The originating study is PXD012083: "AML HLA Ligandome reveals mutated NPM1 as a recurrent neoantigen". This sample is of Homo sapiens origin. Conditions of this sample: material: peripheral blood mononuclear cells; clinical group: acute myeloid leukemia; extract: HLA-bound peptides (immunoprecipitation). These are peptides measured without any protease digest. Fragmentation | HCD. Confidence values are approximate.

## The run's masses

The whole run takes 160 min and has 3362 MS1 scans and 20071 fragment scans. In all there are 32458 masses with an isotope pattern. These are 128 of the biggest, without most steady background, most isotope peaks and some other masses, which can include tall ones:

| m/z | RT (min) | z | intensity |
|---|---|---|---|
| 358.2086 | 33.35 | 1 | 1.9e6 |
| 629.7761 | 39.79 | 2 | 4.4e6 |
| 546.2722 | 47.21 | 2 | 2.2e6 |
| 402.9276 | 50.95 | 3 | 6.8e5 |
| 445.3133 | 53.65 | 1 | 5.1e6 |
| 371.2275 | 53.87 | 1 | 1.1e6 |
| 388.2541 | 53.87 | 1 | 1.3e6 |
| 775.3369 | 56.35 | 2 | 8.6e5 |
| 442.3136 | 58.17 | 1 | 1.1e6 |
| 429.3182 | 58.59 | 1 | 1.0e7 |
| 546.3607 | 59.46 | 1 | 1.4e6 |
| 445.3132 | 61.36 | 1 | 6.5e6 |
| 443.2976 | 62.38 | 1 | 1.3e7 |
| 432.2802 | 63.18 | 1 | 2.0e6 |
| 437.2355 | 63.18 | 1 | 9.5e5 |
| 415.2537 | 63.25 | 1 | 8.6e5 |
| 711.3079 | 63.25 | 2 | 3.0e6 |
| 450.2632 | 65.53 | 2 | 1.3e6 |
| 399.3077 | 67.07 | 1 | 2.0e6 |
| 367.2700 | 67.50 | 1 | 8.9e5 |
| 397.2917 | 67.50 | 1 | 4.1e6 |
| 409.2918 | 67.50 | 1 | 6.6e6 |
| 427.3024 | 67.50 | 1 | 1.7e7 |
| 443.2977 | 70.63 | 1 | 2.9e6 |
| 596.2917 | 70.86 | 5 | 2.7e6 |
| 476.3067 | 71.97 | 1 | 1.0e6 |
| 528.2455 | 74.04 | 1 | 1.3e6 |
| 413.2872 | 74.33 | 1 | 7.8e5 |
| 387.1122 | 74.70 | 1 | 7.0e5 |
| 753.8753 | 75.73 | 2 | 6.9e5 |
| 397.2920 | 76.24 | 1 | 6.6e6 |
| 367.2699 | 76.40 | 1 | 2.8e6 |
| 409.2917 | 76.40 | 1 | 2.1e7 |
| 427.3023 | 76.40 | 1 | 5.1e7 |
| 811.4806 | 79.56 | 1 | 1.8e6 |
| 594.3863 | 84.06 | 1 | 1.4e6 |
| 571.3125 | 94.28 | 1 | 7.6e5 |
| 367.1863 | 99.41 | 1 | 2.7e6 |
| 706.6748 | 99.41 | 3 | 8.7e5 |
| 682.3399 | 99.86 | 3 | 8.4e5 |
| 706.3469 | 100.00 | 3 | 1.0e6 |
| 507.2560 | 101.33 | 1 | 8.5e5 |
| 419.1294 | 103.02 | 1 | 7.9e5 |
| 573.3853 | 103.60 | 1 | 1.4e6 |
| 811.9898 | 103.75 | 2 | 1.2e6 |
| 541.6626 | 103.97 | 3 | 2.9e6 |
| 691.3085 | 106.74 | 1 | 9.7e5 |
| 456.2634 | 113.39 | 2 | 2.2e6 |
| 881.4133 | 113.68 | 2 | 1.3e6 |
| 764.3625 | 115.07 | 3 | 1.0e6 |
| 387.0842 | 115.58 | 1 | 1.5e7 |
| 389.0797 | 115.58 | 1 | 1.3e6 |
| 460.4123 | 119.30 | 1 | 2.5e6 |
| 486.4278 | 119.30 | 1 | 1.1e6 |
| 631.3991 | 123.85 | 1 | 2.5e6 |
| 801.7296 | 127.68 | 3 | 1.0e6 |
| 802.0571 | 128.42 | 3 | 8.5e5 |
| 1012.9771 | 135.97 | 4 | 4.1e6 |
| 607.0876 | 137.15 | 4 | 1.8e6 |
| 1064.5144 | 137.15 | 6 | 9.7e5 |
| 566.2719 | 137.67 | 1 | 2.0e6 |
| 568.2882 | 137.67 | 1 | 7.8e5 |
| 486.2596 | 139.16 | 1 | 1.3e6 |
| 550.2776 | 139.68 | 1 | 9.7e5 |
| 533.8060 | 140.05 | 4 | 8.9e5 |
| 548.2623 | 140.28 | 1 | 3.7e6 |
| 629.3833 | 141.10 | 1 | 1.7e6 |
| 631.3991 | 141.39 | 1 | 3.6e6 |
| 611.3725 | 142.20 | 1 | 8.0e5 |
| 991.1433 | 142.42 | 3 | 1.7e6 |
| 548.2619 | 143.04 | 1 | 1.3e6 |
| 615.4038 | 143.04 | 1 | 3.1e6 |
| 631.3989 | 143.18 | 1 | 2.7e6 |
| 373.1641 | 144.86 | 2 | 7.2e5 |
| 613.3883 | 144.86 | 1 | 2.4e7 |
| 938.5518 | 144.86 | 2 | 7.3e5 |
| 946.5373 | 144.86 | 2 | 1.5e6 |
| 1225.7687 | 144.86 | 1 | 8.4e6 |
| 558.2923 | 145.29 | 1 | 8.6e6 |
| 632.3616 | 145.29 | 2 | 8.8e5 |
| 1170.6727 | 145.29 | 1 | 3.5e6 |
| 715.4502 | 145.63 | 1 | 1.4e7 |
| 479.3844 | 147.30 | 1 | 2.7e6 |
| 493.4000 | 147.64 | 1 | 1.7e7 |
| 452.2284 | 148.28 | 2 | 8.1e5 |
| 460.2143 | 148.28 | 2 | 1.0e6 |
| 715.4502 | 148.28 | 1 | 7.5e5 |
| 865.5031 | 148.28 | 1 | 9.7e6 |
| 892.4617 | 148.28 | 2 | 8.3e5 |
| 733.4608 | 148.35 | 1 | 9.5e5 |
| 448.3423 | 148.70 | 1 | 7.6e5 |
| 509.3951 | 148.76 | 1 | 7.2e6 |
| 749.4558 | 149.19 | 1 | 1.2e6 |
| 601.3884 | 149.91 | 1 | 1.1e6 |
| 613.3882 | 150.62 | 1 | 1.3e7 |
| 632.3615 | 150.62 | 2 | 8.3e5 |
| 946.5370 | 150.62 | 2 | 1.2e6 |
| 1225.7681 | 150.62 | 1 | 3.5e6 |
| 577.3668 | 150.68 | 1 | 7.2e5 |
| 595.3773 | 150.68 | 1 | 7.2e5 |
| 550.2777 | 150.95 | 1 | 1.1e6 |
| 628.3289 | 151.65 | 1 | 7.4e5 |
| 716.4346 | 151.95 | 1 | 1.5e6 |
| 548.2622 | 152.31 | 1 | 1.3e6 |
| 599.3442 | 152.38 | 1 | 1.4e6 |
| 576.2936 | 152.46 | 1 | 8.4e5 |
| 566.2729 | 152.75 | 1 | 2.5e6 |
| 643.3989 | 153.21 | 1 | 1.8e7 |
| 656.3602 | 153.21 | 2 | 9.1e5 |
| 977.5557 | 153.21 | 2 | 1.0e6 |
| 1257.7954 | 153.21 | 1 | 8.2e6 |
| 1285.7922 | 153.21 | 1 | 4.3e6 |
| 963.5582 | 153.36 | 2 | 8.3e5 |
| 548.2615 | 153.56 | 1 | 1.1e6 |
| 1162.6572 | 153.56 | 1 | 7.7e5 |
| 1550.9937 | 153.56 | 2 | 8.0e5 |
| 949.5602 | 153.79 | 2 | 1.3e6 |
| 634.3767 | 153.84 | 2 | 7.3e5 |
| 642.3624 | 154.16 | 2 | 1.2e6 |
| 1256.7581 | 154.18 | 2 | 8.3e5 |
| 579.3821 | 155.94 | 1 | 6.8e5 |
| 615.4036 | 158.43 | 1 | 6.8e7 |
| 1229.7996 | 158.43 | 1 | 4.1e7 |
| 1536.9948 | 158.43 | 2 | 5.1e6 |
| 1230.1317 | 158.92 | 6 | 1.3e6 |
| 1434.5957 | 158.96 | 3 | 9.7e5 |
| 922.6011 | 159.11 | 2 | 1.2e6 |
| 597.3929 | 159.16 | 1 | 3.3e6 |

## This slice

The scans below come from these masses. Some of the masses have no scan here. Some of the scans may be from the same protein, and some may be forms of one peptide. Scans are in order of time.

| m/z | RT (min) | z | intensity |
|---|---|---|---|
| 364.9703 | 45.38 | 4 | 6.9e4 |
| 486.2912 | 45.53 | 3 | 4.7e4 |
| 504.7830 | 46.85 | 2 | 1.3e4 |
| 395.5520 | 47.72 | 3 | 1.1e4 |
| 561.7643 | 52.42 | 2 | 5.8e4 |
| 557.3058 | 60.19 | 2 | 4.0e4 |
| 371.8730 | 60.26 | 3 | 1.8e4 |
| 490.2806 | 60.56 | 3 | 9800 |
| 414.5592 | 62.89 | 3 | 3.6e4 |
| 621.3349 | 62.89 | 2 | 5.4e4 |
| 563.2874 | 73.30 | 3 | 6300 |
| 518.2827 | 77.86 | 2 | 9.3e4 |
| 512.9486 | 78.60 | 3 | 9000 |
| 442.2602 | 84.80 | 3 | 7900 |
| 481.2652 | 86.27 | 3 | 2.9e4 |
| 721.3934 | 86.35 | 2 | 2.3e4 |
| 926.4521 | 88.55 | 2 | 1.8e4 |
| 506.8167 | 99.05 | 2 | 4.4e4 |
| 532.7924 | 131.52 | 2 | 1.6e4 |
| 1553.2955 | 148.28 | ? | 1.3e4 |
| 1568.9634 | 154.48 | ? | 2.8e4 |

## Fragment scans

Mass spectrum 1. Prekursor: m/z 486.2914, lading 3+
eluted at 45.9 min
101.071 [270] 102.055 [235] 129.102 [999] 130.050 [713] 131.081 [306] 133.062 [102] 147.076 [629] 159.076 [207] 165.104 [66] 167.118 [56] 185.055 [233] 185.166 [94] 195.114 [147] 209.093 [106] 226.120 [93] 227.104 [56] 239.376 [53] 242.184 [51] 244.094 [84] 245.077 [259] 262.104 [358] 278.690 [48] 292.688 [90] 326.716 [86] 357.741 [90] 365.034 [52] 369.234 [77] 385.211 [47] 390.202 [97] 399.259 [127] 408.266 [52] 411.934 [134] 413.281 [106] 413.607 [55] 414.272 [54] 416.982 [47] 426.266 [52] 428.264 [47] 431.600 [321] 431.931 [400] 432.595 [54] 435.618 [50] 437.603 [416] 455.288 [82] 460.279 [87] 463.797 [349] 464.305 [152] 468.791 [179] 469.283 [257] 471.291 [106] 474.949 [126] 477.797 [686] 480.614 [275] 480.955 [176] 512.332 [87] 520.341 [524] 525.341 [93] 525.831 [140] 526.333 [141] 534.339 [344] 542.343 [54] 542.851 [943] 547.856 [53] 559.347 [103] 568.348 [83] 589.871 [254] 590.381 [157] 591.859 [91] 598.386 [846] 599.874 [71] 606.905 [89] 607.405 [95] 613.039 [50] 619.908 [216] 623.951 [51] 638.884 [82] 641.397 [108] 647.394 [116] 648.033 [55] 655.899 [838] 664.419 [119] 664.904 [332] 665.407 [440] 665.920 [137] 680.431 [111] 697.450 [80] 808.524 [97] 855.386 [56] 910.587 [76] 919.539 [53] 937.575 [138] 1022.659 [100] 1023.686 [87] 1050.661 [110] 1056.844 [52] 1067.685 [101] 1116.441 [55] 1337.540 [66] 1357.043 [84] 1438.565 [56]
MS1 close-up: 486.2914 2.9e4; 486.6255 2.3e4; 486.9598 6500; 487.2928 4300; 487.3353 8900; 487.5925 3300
First choice: SAIRRLKELKDQ
How sure: firm, 99%
Not ruled out: none in contention
Protein: Large ribosomal subunit protein eL43 (RPL37A, P61513) (or a close relative)
Ions assigned: 101.071 [immonium Q], 102.055 [immonium E], 130.050 [y(1)-NH3], 131.081 [a(2)], 147.076 [y(1)], 159.076 [b(2)], 244.094 [y(2)-H2O], 245.077 [y(2)-NH3], 262.104 [y(2)], 292.688 [b(5)²⁺], 390.202 [y(3)], 413.281 [b(7)²⁺], 428.264 [b(4)], 468.791 [b(8)-H2O²⁺], 469.283 [b(8)-NH3²⁺], 477.797 [b(8)²⁺], 480.614 [prec-NH3³⁺], 525.341 [b(9)-H2O²⁺], 525.831 [b(9)-NH3²⁺], 526.333 [b(9)-NH3²⁺ 13C], 534.339 [b(9)²⁺], 589.871 [b(10)-NH3²⁺], 598.386 [b(10)²⁺], 641.397 [y(10)-NH3²⁺], 647.394 [b(11)-NH3²⁺], 655.899 [b(11)²⁺], 680.431 [b(6)-NH3], 697.450 [b(6)], 808.524 [b(7)-NH3], 937.575 [b(8)-NH3], 1067.685 [b(9)]

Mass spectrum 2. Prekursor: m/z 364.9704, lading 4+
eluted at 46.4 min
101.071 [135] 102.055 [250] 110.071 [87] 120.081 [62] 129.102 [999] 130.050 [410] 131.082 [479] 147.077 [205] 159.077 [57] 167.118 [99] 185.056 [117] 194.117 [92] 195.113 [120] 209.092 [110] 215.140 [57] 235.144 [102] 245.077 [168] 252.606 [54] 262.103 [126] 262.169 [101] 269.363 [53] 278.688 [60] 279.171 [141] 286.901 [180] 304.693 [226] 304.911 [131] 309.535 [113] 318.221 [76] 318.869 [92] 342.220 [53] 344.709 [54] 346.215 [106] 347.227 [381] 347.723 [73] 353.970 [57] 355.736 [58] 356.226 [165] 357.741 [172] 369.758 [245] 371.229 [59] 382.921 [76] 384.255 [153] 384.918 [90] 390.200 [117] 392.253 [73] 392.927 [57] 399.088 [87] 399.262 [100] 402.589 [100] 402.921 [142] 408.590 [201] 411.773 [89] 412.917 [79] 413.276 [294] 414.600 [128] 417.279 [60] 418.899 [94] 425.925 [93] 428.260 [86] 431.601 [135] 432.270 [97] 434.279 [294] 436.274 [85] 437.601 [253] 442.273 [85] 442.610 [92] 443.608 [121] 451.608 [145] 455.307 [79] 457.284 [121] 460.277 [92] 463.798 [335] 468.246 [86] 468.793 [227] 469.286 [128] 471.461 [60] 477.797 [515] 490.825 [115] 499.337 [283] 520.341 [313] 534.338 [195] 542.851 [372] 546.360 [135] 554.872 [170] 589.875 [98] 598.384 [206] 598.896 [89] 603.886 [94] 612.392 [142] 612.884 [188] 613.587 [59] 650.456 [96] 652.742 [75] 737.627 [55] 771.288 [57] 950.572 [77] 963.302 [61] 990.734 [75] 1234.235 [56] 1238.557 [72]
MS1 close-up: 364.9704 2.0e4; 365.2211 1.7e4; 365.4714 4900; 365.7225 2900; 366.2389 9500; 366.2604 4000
Same neutral mass as scan 1, at another charge. The peaks in common include scan 1's b(4), b(7)²⁺, b(8)²⁺, b(9)²⁺, b(10)²⁺, y(1), y(2) and y(3).
First choice: SAIRRLKELKDQ
How sure: firm, 99%
Not ruled out: none in contention
Protein: Large ribosomal subunit protein eL43 (RPL37A, P61513) (or a close relative)
Ions assigned: 101.071 [immonium Q], 102.055 [immonium E], 130.050 [y(1)-NH3], 131.082 [a(2)], 147.077 [y(1)], 159.077 [b(2)], 245.077 [y(2)-NH3], 262.103 [y(2)], 318.869 [b(8)³⁺], 371.229 [internal LKE], 390.200 [y(3)], 399.262 [b(10)³⁺], 413.276 [b(7)²⁺], 428.260 [b(4)], 437.601 [b(11)³⁺], 457.284 [y(11)³⁺], 468.793 [b(8)-H2O²⁺], 469.286 [b(8)-NH3²⁺], 477.797 [b(8)²⁺], 534.338 [b(9)²⁺], 589.875 [b(10)-NH3²⁺], 598.384 [b(10)²⁺]

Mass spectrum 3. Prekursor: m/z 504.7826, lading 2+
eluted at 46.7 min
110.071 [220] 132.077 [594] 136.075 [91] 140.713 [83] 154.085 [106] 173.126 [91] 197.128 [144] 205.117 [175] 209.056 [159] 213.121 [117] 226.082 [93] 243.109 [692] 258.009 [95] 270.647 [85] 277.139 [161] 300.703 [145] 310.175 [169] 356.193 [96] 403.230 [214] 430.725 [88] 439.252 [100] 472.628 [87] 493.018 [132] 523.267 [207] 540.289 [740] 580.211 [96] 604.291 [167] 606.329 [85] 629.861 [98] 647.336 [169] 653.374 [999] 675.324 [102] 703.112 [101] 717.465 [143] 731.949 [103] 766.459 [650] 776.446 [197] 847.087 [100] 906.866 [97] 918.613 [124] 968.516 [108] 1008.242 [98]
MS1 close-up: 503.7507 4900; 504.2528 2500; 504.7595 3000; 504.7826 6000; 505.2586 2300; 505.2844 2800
First choice: NQIIHRDL
How sure: firm, 99%
Not ruled out: none in contention
Protein: Serine/threonine-protein kinase PDIK1L (PDIK1L, Q8N165) (or a close relative)
Ions assigned: 110.071 [immonium H], 226.082 [b(2)-NH3], 243.109 [b(2)], 270.647 [y(4)²⁺], 356.193 [b(3)], 403.230 [y(3)], 430.725 [b(7)-NH3²⁺], 439.252 [y(7)-NH3²⁺], 523.267 [y(4)-NH3], 540.289 [y(4)], 653.374 [y(5)], 766.459 [y(6)]

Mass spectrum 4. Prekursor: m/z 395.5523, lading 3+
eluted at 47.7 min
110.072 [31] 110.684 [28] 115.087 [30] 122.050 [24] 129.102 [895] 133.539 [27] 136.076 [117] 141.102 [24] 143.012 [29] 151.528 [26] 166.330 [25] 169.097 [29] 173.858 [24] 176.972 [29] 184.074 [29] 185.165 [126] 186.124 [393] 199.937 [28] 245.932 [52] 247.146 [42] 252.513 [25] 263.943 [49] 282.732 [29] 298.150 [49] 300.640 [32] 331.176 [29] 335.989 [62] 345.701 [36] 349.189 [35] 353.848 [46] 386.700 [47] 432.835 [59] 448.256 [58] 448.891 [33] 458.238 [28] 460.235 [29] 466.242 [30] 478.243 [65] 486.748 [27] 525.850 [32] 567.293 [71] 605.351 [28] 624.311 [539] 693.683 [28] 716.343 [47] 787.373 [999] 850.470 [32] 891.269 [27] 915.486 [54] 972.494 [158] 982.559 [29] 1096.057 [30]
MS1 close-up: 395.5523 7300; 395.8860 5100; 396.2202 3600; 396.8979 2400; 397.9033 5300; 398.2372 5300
First choice: IVGKYGTRYGA
How sure: firm, 99%
Not ruled out: none in contention
Protein: Large ribosomal subunit protein eL43 (RPL37A, P61513)
Ions assigned: 136.076 [immonium Y], 185.165 [a(2)], 186.124 [internal GK], 349.189 [internal GKY], 448.256 [internal VGKY], 458.238 [y(8)²⁺], 466.242 [y(4)], 478.243 [y(9)-NH3²⁺], 486.748 [y(9)²⁺], 567.293 [y(5)], 624.311 [y(6)], 787.373 [y(7)], 972.494 [y(9)]

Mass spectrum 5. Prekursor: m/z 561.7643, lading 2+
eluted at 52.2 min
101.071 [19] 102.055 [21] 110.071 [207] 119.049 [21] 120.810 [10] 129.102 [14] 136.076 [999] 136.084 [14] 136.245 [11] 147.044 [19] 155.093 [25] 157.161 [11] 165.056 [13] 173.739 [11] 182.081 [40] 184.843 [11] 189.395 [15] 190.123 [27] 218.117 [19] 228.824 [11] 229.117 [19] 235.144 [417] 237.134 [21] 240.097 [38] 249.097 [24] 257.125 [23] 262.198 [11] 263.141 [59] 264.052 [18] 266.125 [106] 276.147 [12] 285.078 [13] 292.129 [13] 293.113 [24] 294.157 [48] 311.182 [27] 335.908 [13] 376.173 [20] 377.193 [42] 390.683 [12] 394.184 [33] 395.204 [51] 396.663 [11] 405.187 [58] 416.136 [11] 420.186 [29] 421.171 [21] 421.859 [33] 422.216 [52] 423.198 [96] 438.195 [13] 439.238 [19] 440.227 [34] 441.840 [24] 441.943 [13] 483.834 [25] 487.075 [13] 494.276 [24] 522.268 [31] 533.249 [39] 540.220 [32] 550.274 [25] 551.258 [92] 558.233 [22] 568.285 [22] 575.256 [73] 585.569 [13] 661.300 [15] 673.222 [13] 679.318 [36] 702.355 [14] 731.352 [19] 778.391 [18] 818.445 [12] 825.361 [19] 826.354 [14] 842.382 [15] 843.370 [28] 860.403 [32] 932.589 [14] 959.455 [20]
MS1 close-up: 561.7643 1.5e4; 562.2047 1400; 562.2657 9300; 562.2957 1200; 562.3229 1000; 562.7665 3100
First choice: YVEGVHQQY
How sure: firm, 99%
Not ruled out: none in contention
Protein: Vacuole membrane protein 1 (VMP1, Q96GC9)
Ions assigned: 101.071 [immonium Q], 102.055 [immonium E], 110.071 [immonium H], 136.076 [immonium Y], 182.081 [y(1)], 229.117 [internal VE], 235.144 [a(2)], 237.134 [internal VH], 257.125 [internal QQ], 263.141 [b(2)], 266.125 [internal HQ], 292.129 [y(2)-H2O], 293.113 [y(2)-NH3], 294.157 [internal GVH], 394.184 [internal HQQ], 420.186 [y(3)-H2O], 421.171 [y(3)-NH3], 422.216 [internal GVHQ], 423.198 [internal EGVH], 438.195 [y(3)], 558.233 [y(4)-NH3], 575.256 [y(4)], 731.352 [y(6)], 842.382 [y(7)-H2O], 843.370 [y(7)-NH3], 860.403 [y(7)], 959.455 [y(8)]

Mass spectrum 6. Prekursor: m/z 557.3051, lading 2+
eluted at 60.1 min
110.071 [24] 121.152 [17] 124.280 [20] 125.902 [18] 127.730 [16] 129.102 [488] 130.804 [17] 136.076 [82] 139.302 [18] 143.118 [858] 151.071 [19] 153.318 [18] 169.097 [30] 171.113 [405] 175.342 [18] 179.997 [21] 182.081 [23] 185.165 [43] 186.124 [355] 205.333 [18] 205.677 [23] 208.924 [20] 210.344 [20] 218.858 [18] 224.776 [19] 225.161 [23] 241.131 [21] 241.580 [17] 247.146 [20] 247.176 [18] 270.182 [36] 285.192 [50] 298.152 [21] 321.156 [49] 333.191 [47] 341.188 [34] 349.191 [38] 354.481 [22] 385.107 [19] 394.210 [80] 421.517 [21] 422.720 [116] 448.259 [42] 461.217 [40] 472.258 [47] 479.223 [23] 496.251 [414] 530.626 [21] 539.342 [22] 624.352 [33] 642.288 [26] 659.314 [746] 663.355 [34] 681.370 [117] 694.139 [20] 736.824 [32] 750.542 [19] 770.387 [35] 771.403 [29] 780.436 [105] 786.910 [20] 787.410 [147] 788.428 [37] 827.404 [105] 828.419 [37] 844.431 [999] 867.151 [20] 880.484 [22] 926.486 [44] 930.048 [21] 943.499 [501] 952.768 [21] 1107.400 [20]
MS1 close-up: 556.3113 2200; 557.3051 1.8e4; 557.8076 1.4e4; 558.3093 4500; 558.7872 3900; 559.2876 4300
First choice: GIVGKYGTRY
How sure: firm, 99%
Not ruled out: none in contention
Protein: Large ribosomal subunit protein eL43 (RPL37A, P61513)
Ions assigned: 136.076 [immonium Y], 143.118 [a(2)], 171.113 [b(2)], 182.081 [y(1)], 186.124 [internal GK], 270.182 [b(3)], 285.192 [internal VGK], 321.156 [y(2)-NH3], 394.210 [y(6)²⁺], 422.720 [y(7)²⁺], 448.259 [internal VGKY], 472.258 [y(8)²⁺], 479.223 [y(4)-NH3], 496.251 [y(4)], 642.288 [y(5)-NH3], 659.314 [y(5)], 770.387 [y(6)-NH3], 787.410 [y(6)], 827.404 [y(7)-NH3], 844.431 [y(7)], 943.499 [y(8)]

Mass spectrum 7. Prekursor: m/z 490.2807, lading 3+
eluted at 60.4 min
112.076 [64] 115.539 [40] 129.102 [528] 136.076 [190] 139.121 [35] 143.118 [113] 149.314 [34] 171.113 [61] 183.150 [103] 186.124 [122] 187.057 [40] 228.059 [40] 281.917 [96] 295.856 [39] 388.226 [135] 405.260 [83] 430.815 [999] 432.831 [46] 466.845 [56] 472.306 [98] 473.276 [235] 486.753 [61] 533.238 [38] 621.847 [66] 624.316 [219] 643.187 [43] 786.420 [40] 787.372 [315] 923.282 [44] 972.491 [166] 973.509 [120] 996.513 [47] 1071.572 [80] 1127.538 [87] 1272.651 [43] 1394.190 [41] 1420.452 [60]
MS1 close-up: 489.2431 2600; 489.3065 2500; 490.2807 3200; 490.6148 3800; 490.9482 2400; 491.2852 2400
Against scan 4, the neutral mass is about 284.19 Da heavier. Recurring here: scan 4's y(6), y(7), y(9) and y(9)²⁺.
First choice: KVGIVGKYGTRYGA
How sure: good, 90%
Not ruled out: none in contention
Protein: Large ribosomal subunit protein eL43 (RPL37A, P61513)
Ions assigned: 136.076 [immonium Y], 486.753 [y(9)²⁺], 624.316 [y(6)], 787.372 [y(7)], 972.491 [y(9)], 1071.572 [y(10)]

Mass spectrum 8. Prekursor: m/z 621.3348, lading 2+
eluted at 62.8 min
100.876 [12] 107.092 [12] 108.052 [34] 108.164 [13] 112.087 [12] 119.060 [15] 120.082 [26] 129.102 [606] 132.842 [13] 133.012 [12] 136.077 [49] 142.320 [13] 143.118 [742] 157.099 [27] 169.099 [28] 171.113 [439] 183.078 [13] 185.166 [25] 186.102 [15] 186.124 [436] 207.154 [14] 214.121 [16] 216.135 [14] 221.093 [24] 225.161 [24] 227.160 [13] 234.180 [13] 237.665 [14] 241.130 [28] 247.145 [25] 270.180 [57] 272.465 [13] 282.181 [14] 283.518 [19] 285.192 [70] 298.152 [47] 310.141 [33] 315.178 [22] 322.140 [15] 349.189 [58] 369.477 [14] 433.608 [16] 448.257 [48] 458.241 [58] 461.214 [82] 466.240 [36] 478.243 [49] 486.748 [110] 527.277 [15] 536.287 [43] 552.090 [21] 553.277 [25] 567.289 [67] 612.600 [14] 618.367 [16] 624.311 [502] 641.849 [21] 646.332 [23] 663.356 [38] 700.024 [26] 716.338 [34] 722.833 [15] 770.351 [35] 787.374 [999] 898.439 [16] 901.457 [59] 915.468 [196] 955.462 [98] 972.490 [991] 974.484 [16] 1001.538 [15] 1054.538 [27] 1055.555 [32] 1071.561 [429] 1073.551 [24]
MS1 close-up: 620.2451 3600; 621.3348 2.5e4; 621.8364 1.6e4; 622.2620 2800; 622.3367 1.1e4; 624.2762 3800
Against scan 4, the neutral mass is about 57.02 Da heavier. The peaks in common include scan 4's y(4), y(5), y(6), y(7), y(8)²⁺, y(9) and y(9)²⁺.
First choice: GIVGKYGTRYGA
How sure: firm, 99%
Not ruled out: none in contention
Protein: Large ribosomal subunit protein eL43 (RPL37A, P61513)
Ions assigned: 112.087 [immonium R-NH3], 129.102 [internal VG-CO], 136.077 [immonium Y], 143.118 [a(2)], 157.099 [internal VG], 171.113 [b(2)], 186.124 [internal GK], 221.093 [internal YG], 270.180 [b(3)], 285.192 [internal VGK], 310.141 [y(3)], 315.178 [internal GTR], 322.140 [internal YGT], 349.189 [internal GKY], 448.257 [internal VGKY], 458.241 [y(8)²⁺], 466.240 [y(4)], 478.243 [internal YGTR], 486.748 [y(9)²⁺], 527.277 [y(10)-H2O²⁺], 536.287 [y(10)²⁺], 567.289 [y(5)], 618.367 [b(6)], 624.311 [y(6)], 770.351 [y(7)-NH3], 787.374 [y(7)], 898.439 [y(8)-NH3], 915.468 [y(8)], 955.462 [y(9)-NH3], 972.490 [y(9)], 1054.538 [y(10)-NH3], 1071.561 [y(10)]

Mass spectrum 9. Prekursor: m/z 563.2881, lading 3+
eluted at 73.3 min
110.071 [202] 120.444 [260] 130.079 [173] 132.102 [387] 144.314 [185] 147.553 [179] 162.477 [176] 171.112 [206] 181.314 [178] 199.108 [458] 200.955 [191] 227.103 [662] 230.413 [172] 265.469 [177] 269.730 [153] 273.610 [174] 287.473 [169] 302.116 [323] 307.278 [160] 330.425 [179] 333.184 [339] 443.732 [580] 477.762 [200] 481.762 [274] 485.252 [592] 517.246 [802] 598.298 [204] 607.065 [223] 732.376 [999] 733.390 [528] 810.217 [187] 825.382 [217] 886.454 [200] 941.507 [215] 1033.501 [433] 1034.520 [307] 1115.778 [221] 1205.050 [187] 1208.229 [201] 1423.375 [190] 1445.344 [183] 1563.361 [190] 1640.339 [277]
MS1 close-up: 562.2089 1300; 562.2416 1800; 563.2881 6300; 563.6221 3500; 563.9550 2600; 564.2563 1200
First choice: GFKRGADPGM[Oxidation]PEPTVL
How sure: good, 90%
Not ruled out: none in contention
Protein: Mitochondrial import receptor subunit TOM7 homolog (TOMM7, Q9P0U1)
Ions assigned: 132.102 [y(1)], 302.116 [internal PGM[Oxidation]], 443.732 [b(9)²⁺], 517.246 [b(10)²⁺], 732.376 [b(7)], 733.390 [y(14)-H2O²⁺], 886.454 [b(9)], 1033.501 [b(10)]

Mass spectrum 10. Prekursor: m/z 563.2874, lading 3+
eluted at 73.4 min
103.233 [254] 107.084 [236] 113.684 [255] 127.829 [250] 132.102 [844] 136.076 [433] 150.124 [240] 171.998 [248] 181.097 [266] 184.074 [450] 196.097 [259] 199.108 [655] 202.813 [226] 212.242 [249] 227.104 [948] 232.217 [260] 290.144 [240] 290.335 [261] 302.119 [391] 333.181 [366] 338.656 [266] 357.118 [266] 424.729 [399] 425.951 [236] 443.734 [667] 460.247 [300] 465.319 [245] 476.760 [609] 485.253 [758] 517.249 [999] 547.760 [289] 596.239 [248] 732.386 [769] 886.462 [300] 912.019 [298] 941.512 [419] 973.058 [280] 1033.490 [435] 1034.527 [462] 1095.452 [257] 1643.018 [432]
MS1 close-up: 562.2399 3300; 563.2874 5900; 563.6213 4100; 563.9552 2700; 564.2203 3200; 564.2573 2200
Same precursor as scan 9 and at about the same time. Recurring here: scan 9's b(7), b(9), b(9)²⁺, b(10), b(10)²⁺ and y(1).
First choice: GFKRGADPGM[Oxidation]PEPTVL
How sure: good, 90%
Not ruled out: none in contention
Protein: Mitochondrial import receptor subunit TOM7 homolog (TOMM7, Q9P0U1)
Ions assigned: 132.102 [y(1)], 302.119 [internal PGM[Oxidation]], 443.734 [b(9)²⁺], 517.249 [b(10)²⁺], 732.386 [b(7)], 886.462 [b(9)], 1033.490 [b(10)]

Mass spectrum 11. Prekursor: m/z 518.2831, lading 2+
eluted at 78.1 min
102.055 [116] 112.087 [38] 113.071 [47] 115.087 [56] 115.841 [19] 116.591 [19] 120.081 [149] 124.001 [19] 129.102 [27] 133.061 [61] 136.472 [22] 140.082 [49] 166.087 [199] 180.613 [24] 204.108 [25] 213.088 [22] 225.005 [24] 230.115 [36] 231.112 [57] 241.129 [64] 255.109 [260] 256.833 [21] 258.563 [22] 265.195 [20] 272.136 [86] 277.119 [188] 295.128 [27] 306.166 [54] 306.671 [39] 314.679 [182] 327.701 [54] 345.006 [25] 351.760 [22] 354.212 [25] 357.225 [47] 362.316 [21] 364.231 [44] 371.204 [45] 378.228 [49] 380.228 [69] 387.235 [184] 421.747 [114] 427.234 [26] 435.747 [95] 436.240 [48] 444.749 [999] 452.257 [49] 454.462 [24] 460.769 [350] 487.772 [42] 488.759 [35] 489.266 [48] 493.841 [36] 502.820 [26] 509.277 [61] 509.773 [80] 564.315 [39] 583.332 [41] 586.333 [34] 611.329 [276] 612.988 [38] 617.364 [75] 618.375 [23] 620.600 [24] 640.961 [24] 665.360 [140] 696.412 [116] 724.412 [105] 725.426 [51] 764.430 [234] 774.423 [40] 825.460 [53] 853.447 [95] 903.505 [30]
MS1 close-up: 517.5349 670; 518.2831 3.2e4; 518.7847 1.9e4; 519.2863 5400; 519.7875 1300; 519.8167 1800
First choice: DRVTRLEF
How sure: firm, 99%
Not ruled out: none in contention
Protein: WD repeat-containing protein 46 (WDR46, O15213)
Ions assigned: 102.055 [immonium E], 112.087 [immonium R-NH3], 120.081 [immonium F], 166.087 [y(1)], 255.109 [b(2)-NH3], 272.136 [b(2)], 277.119 [y(2)-H2O], 295.128 [y(2)], 306.166 [b(5)-NH3²⁺], 314.679 [b(5)²⁺], 357.225 [internal RVT], 371.204 [b(3)], 427.234 [b(7)-NH3²⁺], 435.747 [b(7)²⁺], 452.257 [y(7)-NH3²⁺], 460.769 [y(7)²⁺], 509.277 [prec-H2O²⁺], 509.773 [prec-NH3²⁺], 564.315 [y(4)], 611.329 [b(5)-NH3], 665.360 [y(5)], 724.412 [b(6)-NH3], 764.430 [y(6)], 853.447 [b(7)-NH3], 903.505 [y(7)-NH3]

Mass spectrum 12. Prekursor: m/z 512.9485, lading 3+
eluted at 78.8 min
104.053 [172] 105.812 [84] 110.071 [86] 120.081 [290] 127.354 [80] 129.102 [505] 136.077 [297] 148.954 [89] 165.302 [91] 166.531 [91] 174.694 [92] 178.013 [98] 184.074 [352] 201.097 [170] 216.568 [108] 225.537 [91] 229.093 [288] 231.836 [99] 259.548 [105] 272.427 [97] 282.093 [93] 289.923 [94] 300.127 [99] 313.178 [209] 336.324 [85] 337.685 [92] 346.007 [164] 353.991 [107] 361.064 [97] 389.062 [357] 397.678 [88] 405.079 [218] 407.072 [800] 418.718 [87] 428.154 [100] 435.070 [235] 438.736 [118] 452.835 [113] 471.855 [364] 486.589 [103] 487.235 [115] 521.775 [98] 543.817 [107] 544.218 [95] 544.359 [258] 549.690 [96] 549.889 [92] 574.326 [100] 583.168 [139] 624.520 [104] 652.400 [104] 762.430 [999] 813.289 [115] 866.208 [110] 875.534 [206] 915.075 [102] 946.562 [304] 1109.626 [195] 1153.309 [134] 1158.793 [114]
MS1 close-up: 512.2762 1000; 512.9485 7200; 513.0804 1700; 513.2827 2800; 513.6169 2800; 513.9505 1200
First choice: NNAKYAISMARKIG
How sure: good, 90%
Not ruled out: none in contention
Protein: Plastin-2 (LCP1, P13796)
Ions assigned: 104.053 [immonium M], 136.077 [immonium Y], 201.097 [a(2)], 229.093 [b(2)], 300.127 [b(3)], 544.359 [y(5)], 762.430 [y(7)], 946.562 [y(9)], 1109.626 [y(10)]

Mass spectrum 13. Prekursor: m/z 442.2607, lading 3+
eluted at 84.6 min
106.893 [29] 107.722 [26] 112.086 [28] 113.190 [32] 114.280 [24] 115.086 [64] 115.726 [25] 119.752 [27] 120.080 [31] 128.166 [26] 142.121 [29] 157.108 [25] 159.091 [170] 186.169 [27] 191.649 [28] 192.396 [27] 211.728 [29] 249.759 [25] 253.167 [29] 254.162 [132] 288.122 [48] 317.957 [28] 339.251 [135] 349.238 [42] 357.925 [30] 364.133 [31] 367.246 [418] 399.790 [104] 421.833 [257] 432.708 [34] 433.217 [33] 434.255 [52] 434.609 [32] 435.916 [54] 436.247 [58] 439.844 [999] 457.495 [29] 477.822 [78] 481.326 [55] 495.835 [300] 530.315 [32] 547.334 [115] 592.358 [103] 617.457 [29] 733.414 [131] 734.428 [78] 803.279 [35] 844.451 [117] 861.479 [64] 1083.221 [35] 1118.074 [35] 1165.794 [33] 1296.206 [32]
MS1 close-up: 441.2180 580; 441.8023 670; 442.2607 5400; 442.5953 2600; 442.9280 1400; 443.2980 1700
First choice: RPIPQWIRMK
How sure: firm, 99%
Not ruled out: none in contention
Protein: Putative ribosomal protein eL39-like 5 (RPL39P5, Q59GN2) (or a close relative)
Ions assigned: 112.086 [immonium R-NH3], 159.091 [immonium W], 254.162 [b(2)], 339.251 [a(3)], 349.238 [b(3)-H2O], 367.246 [b(3)], 434.255 [y(3)], 530.315 [y(4)-NH3], 547.334 [y(4)], 592.358 [b(5)], 733.414 [y(5)], 844.451 [y(6)-NH3], 861.479 [y(6)]

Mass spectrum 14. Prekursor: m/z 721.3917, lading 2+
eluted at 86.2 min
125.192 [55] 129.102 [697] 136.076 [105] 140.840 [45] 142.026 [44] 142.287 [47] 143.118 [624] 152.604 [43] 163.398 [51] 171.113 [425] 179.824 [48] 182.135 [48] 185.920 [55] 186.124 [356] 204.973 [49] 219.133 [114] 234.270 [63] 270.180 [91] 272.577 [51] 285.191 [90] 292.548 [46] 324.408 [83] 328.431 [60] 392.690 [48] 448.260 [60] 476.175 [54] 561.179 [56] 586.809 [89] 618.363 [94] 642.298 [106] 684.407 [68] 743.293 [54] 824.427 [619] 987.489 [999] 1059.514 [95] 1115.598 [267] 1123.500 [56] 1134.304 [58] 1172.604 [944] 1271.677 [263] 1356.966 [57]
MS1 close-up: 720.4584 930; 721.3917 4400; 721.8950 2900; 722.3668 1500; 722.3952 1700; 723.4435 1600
Relative to scan 8, this peptide measures about 200.11 Da heavier. Shared peaks include scan 8's b(2), b(3) and b(6). Shifted by that mass, divided by the ion's charge: that scan's y(6) to 824.427 (y(8) here), y(7) to 987.489 (y(9) here), y(8) to 1115.598 (y(10) here), y(9) to 1172.604 (y(11) here), y(9)²⁺ to 586.809 (y(11)²⁺ here).
First choice: GIVGKYGTRYGASL
How sure: good, 90%
Not ruled out: none in contention
Protein: Large ribosomal subunit protein eL43 (RPL37A, P61513)
Ions assigned: 136.076 [immonium Y], 143.118 [a(2)], 171.113 [b(2)], 186.124 [internal GK], 219.133 [y(2)], 270.180 [b(3)], 285.191 [internal VGK], 586.809 [y(11)²⁺], 618.363 [b(6)], 824.427 [y(8)], 987.489 [y(9)], 1115.598 [y(10)], 1172.604 [y(11)], 1271.677 [y(12)]

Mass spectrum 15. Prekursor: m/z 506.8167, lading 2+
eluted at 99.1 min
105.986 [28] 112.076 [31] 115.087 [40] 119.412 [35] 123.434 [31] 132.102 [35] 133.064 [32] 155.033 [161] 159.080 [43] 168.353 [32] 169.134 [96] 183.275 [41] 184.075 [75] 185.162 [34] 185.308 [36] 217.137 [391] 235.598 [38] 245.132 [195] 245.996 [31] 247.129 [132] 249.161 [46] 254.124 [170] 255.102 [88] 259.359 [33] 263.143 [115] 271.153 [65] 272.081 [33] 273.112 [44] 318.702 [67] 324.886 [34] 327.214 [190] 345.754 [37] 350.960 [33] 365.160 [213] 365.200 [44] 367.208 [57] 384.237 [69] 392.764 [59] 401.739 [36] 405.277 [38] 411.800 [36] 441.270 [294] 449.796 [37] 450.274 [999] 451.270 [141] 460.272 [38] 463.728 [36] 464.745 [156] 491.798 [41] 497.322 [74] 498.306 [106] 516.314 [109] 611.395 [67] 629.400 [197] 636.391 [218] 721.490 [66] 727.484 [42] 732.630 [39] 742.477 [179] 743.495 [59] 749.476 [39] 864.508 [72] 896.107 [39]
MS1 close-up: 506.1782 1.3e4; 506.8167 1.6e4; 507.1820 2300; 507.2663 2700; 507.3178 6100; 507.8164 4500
First choice: NRLIRIDL
How sure: firm, 99%
Not ruled out: none in contention
Protein: Fermitin family homolog 3 (FERMT3, Q86UX7)
Ions assigned: 132.102 [y(1)], 247.129 [y(2)], 249.161 [b(4)²⁺], 254.124 [b(2)-NH3], 271.153 [b(2)], 318.702 [b(5)-NH3²⁺], 327.214 [b(5)²⁺], 367.208 [b(3)-NH3], 384.237 [b(3)], 441.270 [b(7)²⁺], 449.796 [y(7)²⁺], 497.322 [b(4)], 498.306 [prec-NH3²⁺], 516.314 [y(4)], 611.395 [y(5)-H2O], 629.400 [y(5)], 636.391 [b(5)-NH3], 742.477 [y(6)], 749.476 [b(6)-NH3], 864.508 [b(7)-NH3]

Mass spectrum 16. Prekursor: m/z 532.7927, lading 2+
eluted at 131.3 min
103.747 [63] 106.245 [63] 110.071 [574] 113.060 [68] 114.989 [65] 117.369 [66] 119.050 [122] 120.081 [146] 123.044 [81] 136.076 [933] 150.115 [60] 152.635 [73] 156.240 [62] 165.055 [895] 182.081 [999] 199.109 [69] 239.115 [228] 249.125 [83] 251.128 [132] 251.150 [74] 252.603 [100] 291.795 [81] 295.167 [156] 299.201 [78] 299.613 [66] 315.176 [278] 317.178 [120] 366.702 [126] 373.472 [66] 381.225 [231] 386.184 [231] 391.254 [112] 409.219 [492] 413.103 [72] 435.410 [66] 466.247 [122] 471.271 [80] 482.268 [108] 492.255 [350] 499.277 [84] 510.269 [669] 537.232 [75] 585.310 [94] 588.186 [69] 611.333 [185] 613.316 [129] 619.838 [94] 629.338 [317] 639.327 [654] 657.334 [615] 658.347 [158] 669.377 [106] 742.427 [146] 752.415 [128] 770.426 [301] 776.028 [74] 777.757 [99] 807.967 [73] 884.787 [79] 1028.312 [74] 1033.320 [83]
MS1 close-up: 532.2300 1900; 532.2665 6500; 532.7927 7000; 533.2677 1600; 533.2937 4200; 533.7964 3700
First choice: TGLHTFLLY
How sure: firm, 99%
Not ruled out: none in contention
Protein: Vacuole membrane protein 1 (VMP1, Q96GC9)
Ions assigned: 110.071 [immonium H], 120.081 [immonium F], 136.076 [immonium Y], 182.081 [y(1)], 239.115 [internal HT], 249.125 [internal TF], 251.150 [internal LH], 295.167 [y(2)], 381.225 [a(4)], 386.184 [internal HTF], 409.219 [b(4)], 482.268 [y(8)²⁺], 492.255 [b(5)-H2O], 510.269 [b(5)], 629.338 [a(6)], 639.327 [b(6)-H2O], 657.334 [b(6)], 742.427 [a(7)], 752.415 [b(7)-H2O], 770.426 [b(7)]

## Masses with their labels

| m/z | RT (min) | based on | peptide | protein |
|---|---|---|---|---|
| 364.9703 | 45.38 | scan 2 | SAIRRLKELKDQ | RPL37A (or a close relative) |
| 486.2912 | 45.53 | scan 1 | SAIRRLKELKDQ | RPL37A (or a close relative) |
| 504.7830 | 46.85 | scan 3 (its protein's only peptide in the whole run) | NQIIHRDL | PDIK1L (or a close relative) (rests on one peptide) |
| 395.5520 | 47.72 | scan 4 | IVGKYGTRYGA | RPL37A |
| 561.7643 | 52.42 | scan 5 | YVEGVHQQY | VMP1 |
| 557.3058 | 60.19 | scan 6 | GIVGKYGTRY | RPL37A |
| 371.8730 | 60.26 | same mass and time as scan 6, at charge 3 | GIVGKYGTRY | RPL37A |
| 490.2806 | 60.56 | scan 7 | KVGIVGKYGTRYGA | RPL37A |
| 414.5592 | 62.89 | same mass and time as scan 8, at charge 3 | GIVGKYGTRYGA | RPL37A |
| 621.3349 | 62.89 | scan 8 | GIVGKYGTRYGA | RPL37A |
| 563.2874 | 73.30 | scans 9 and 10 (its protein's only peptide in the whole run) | GFKRGADPGM[Oxidation]PEPTVL | TOMM7 (rests on one peptide) |
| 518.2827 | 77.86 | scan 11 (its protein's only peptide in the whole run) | DRVTRLEF | WDR46 (rests on one peptide) |
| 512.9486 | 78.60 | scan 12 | NNAKYAISMARKIG | LCP1 |
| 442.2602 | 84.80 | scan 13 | RPIPQWIRMK | RPL39P5 (or a close relative) |
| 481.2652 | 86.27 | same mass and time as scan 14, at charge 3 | GIVGKYGTRYGASL | RPL37A |
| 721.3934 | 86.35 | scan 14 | GIVGKYGTRYGASL | RPL37A |
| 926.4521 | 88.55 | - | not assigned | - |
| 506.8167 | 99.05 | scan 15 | NRLIRIDL | FERMT3 |
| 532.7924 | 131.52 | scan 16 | TGLHTFLLY | VMP1 |
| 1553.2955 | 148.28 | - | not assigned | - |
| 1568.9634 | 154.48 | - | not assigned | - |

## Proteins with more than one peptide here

- Scans 1, 2, 4, 6, 7, 8 and 14: 6 peptides of Large ribosomal subunit protein eL43 (RPL37A, P61513). These scans cover residues 7-22 and 81-92 of its 92 residues. 1 of the peptides could also come from a close relative.
- Scans 5 and 16: 2 peptides of Vacuole membrane protein 1 (VMP1, Q96GC9). These scans cover residues 94-102 and 129-137 of its 406 residues.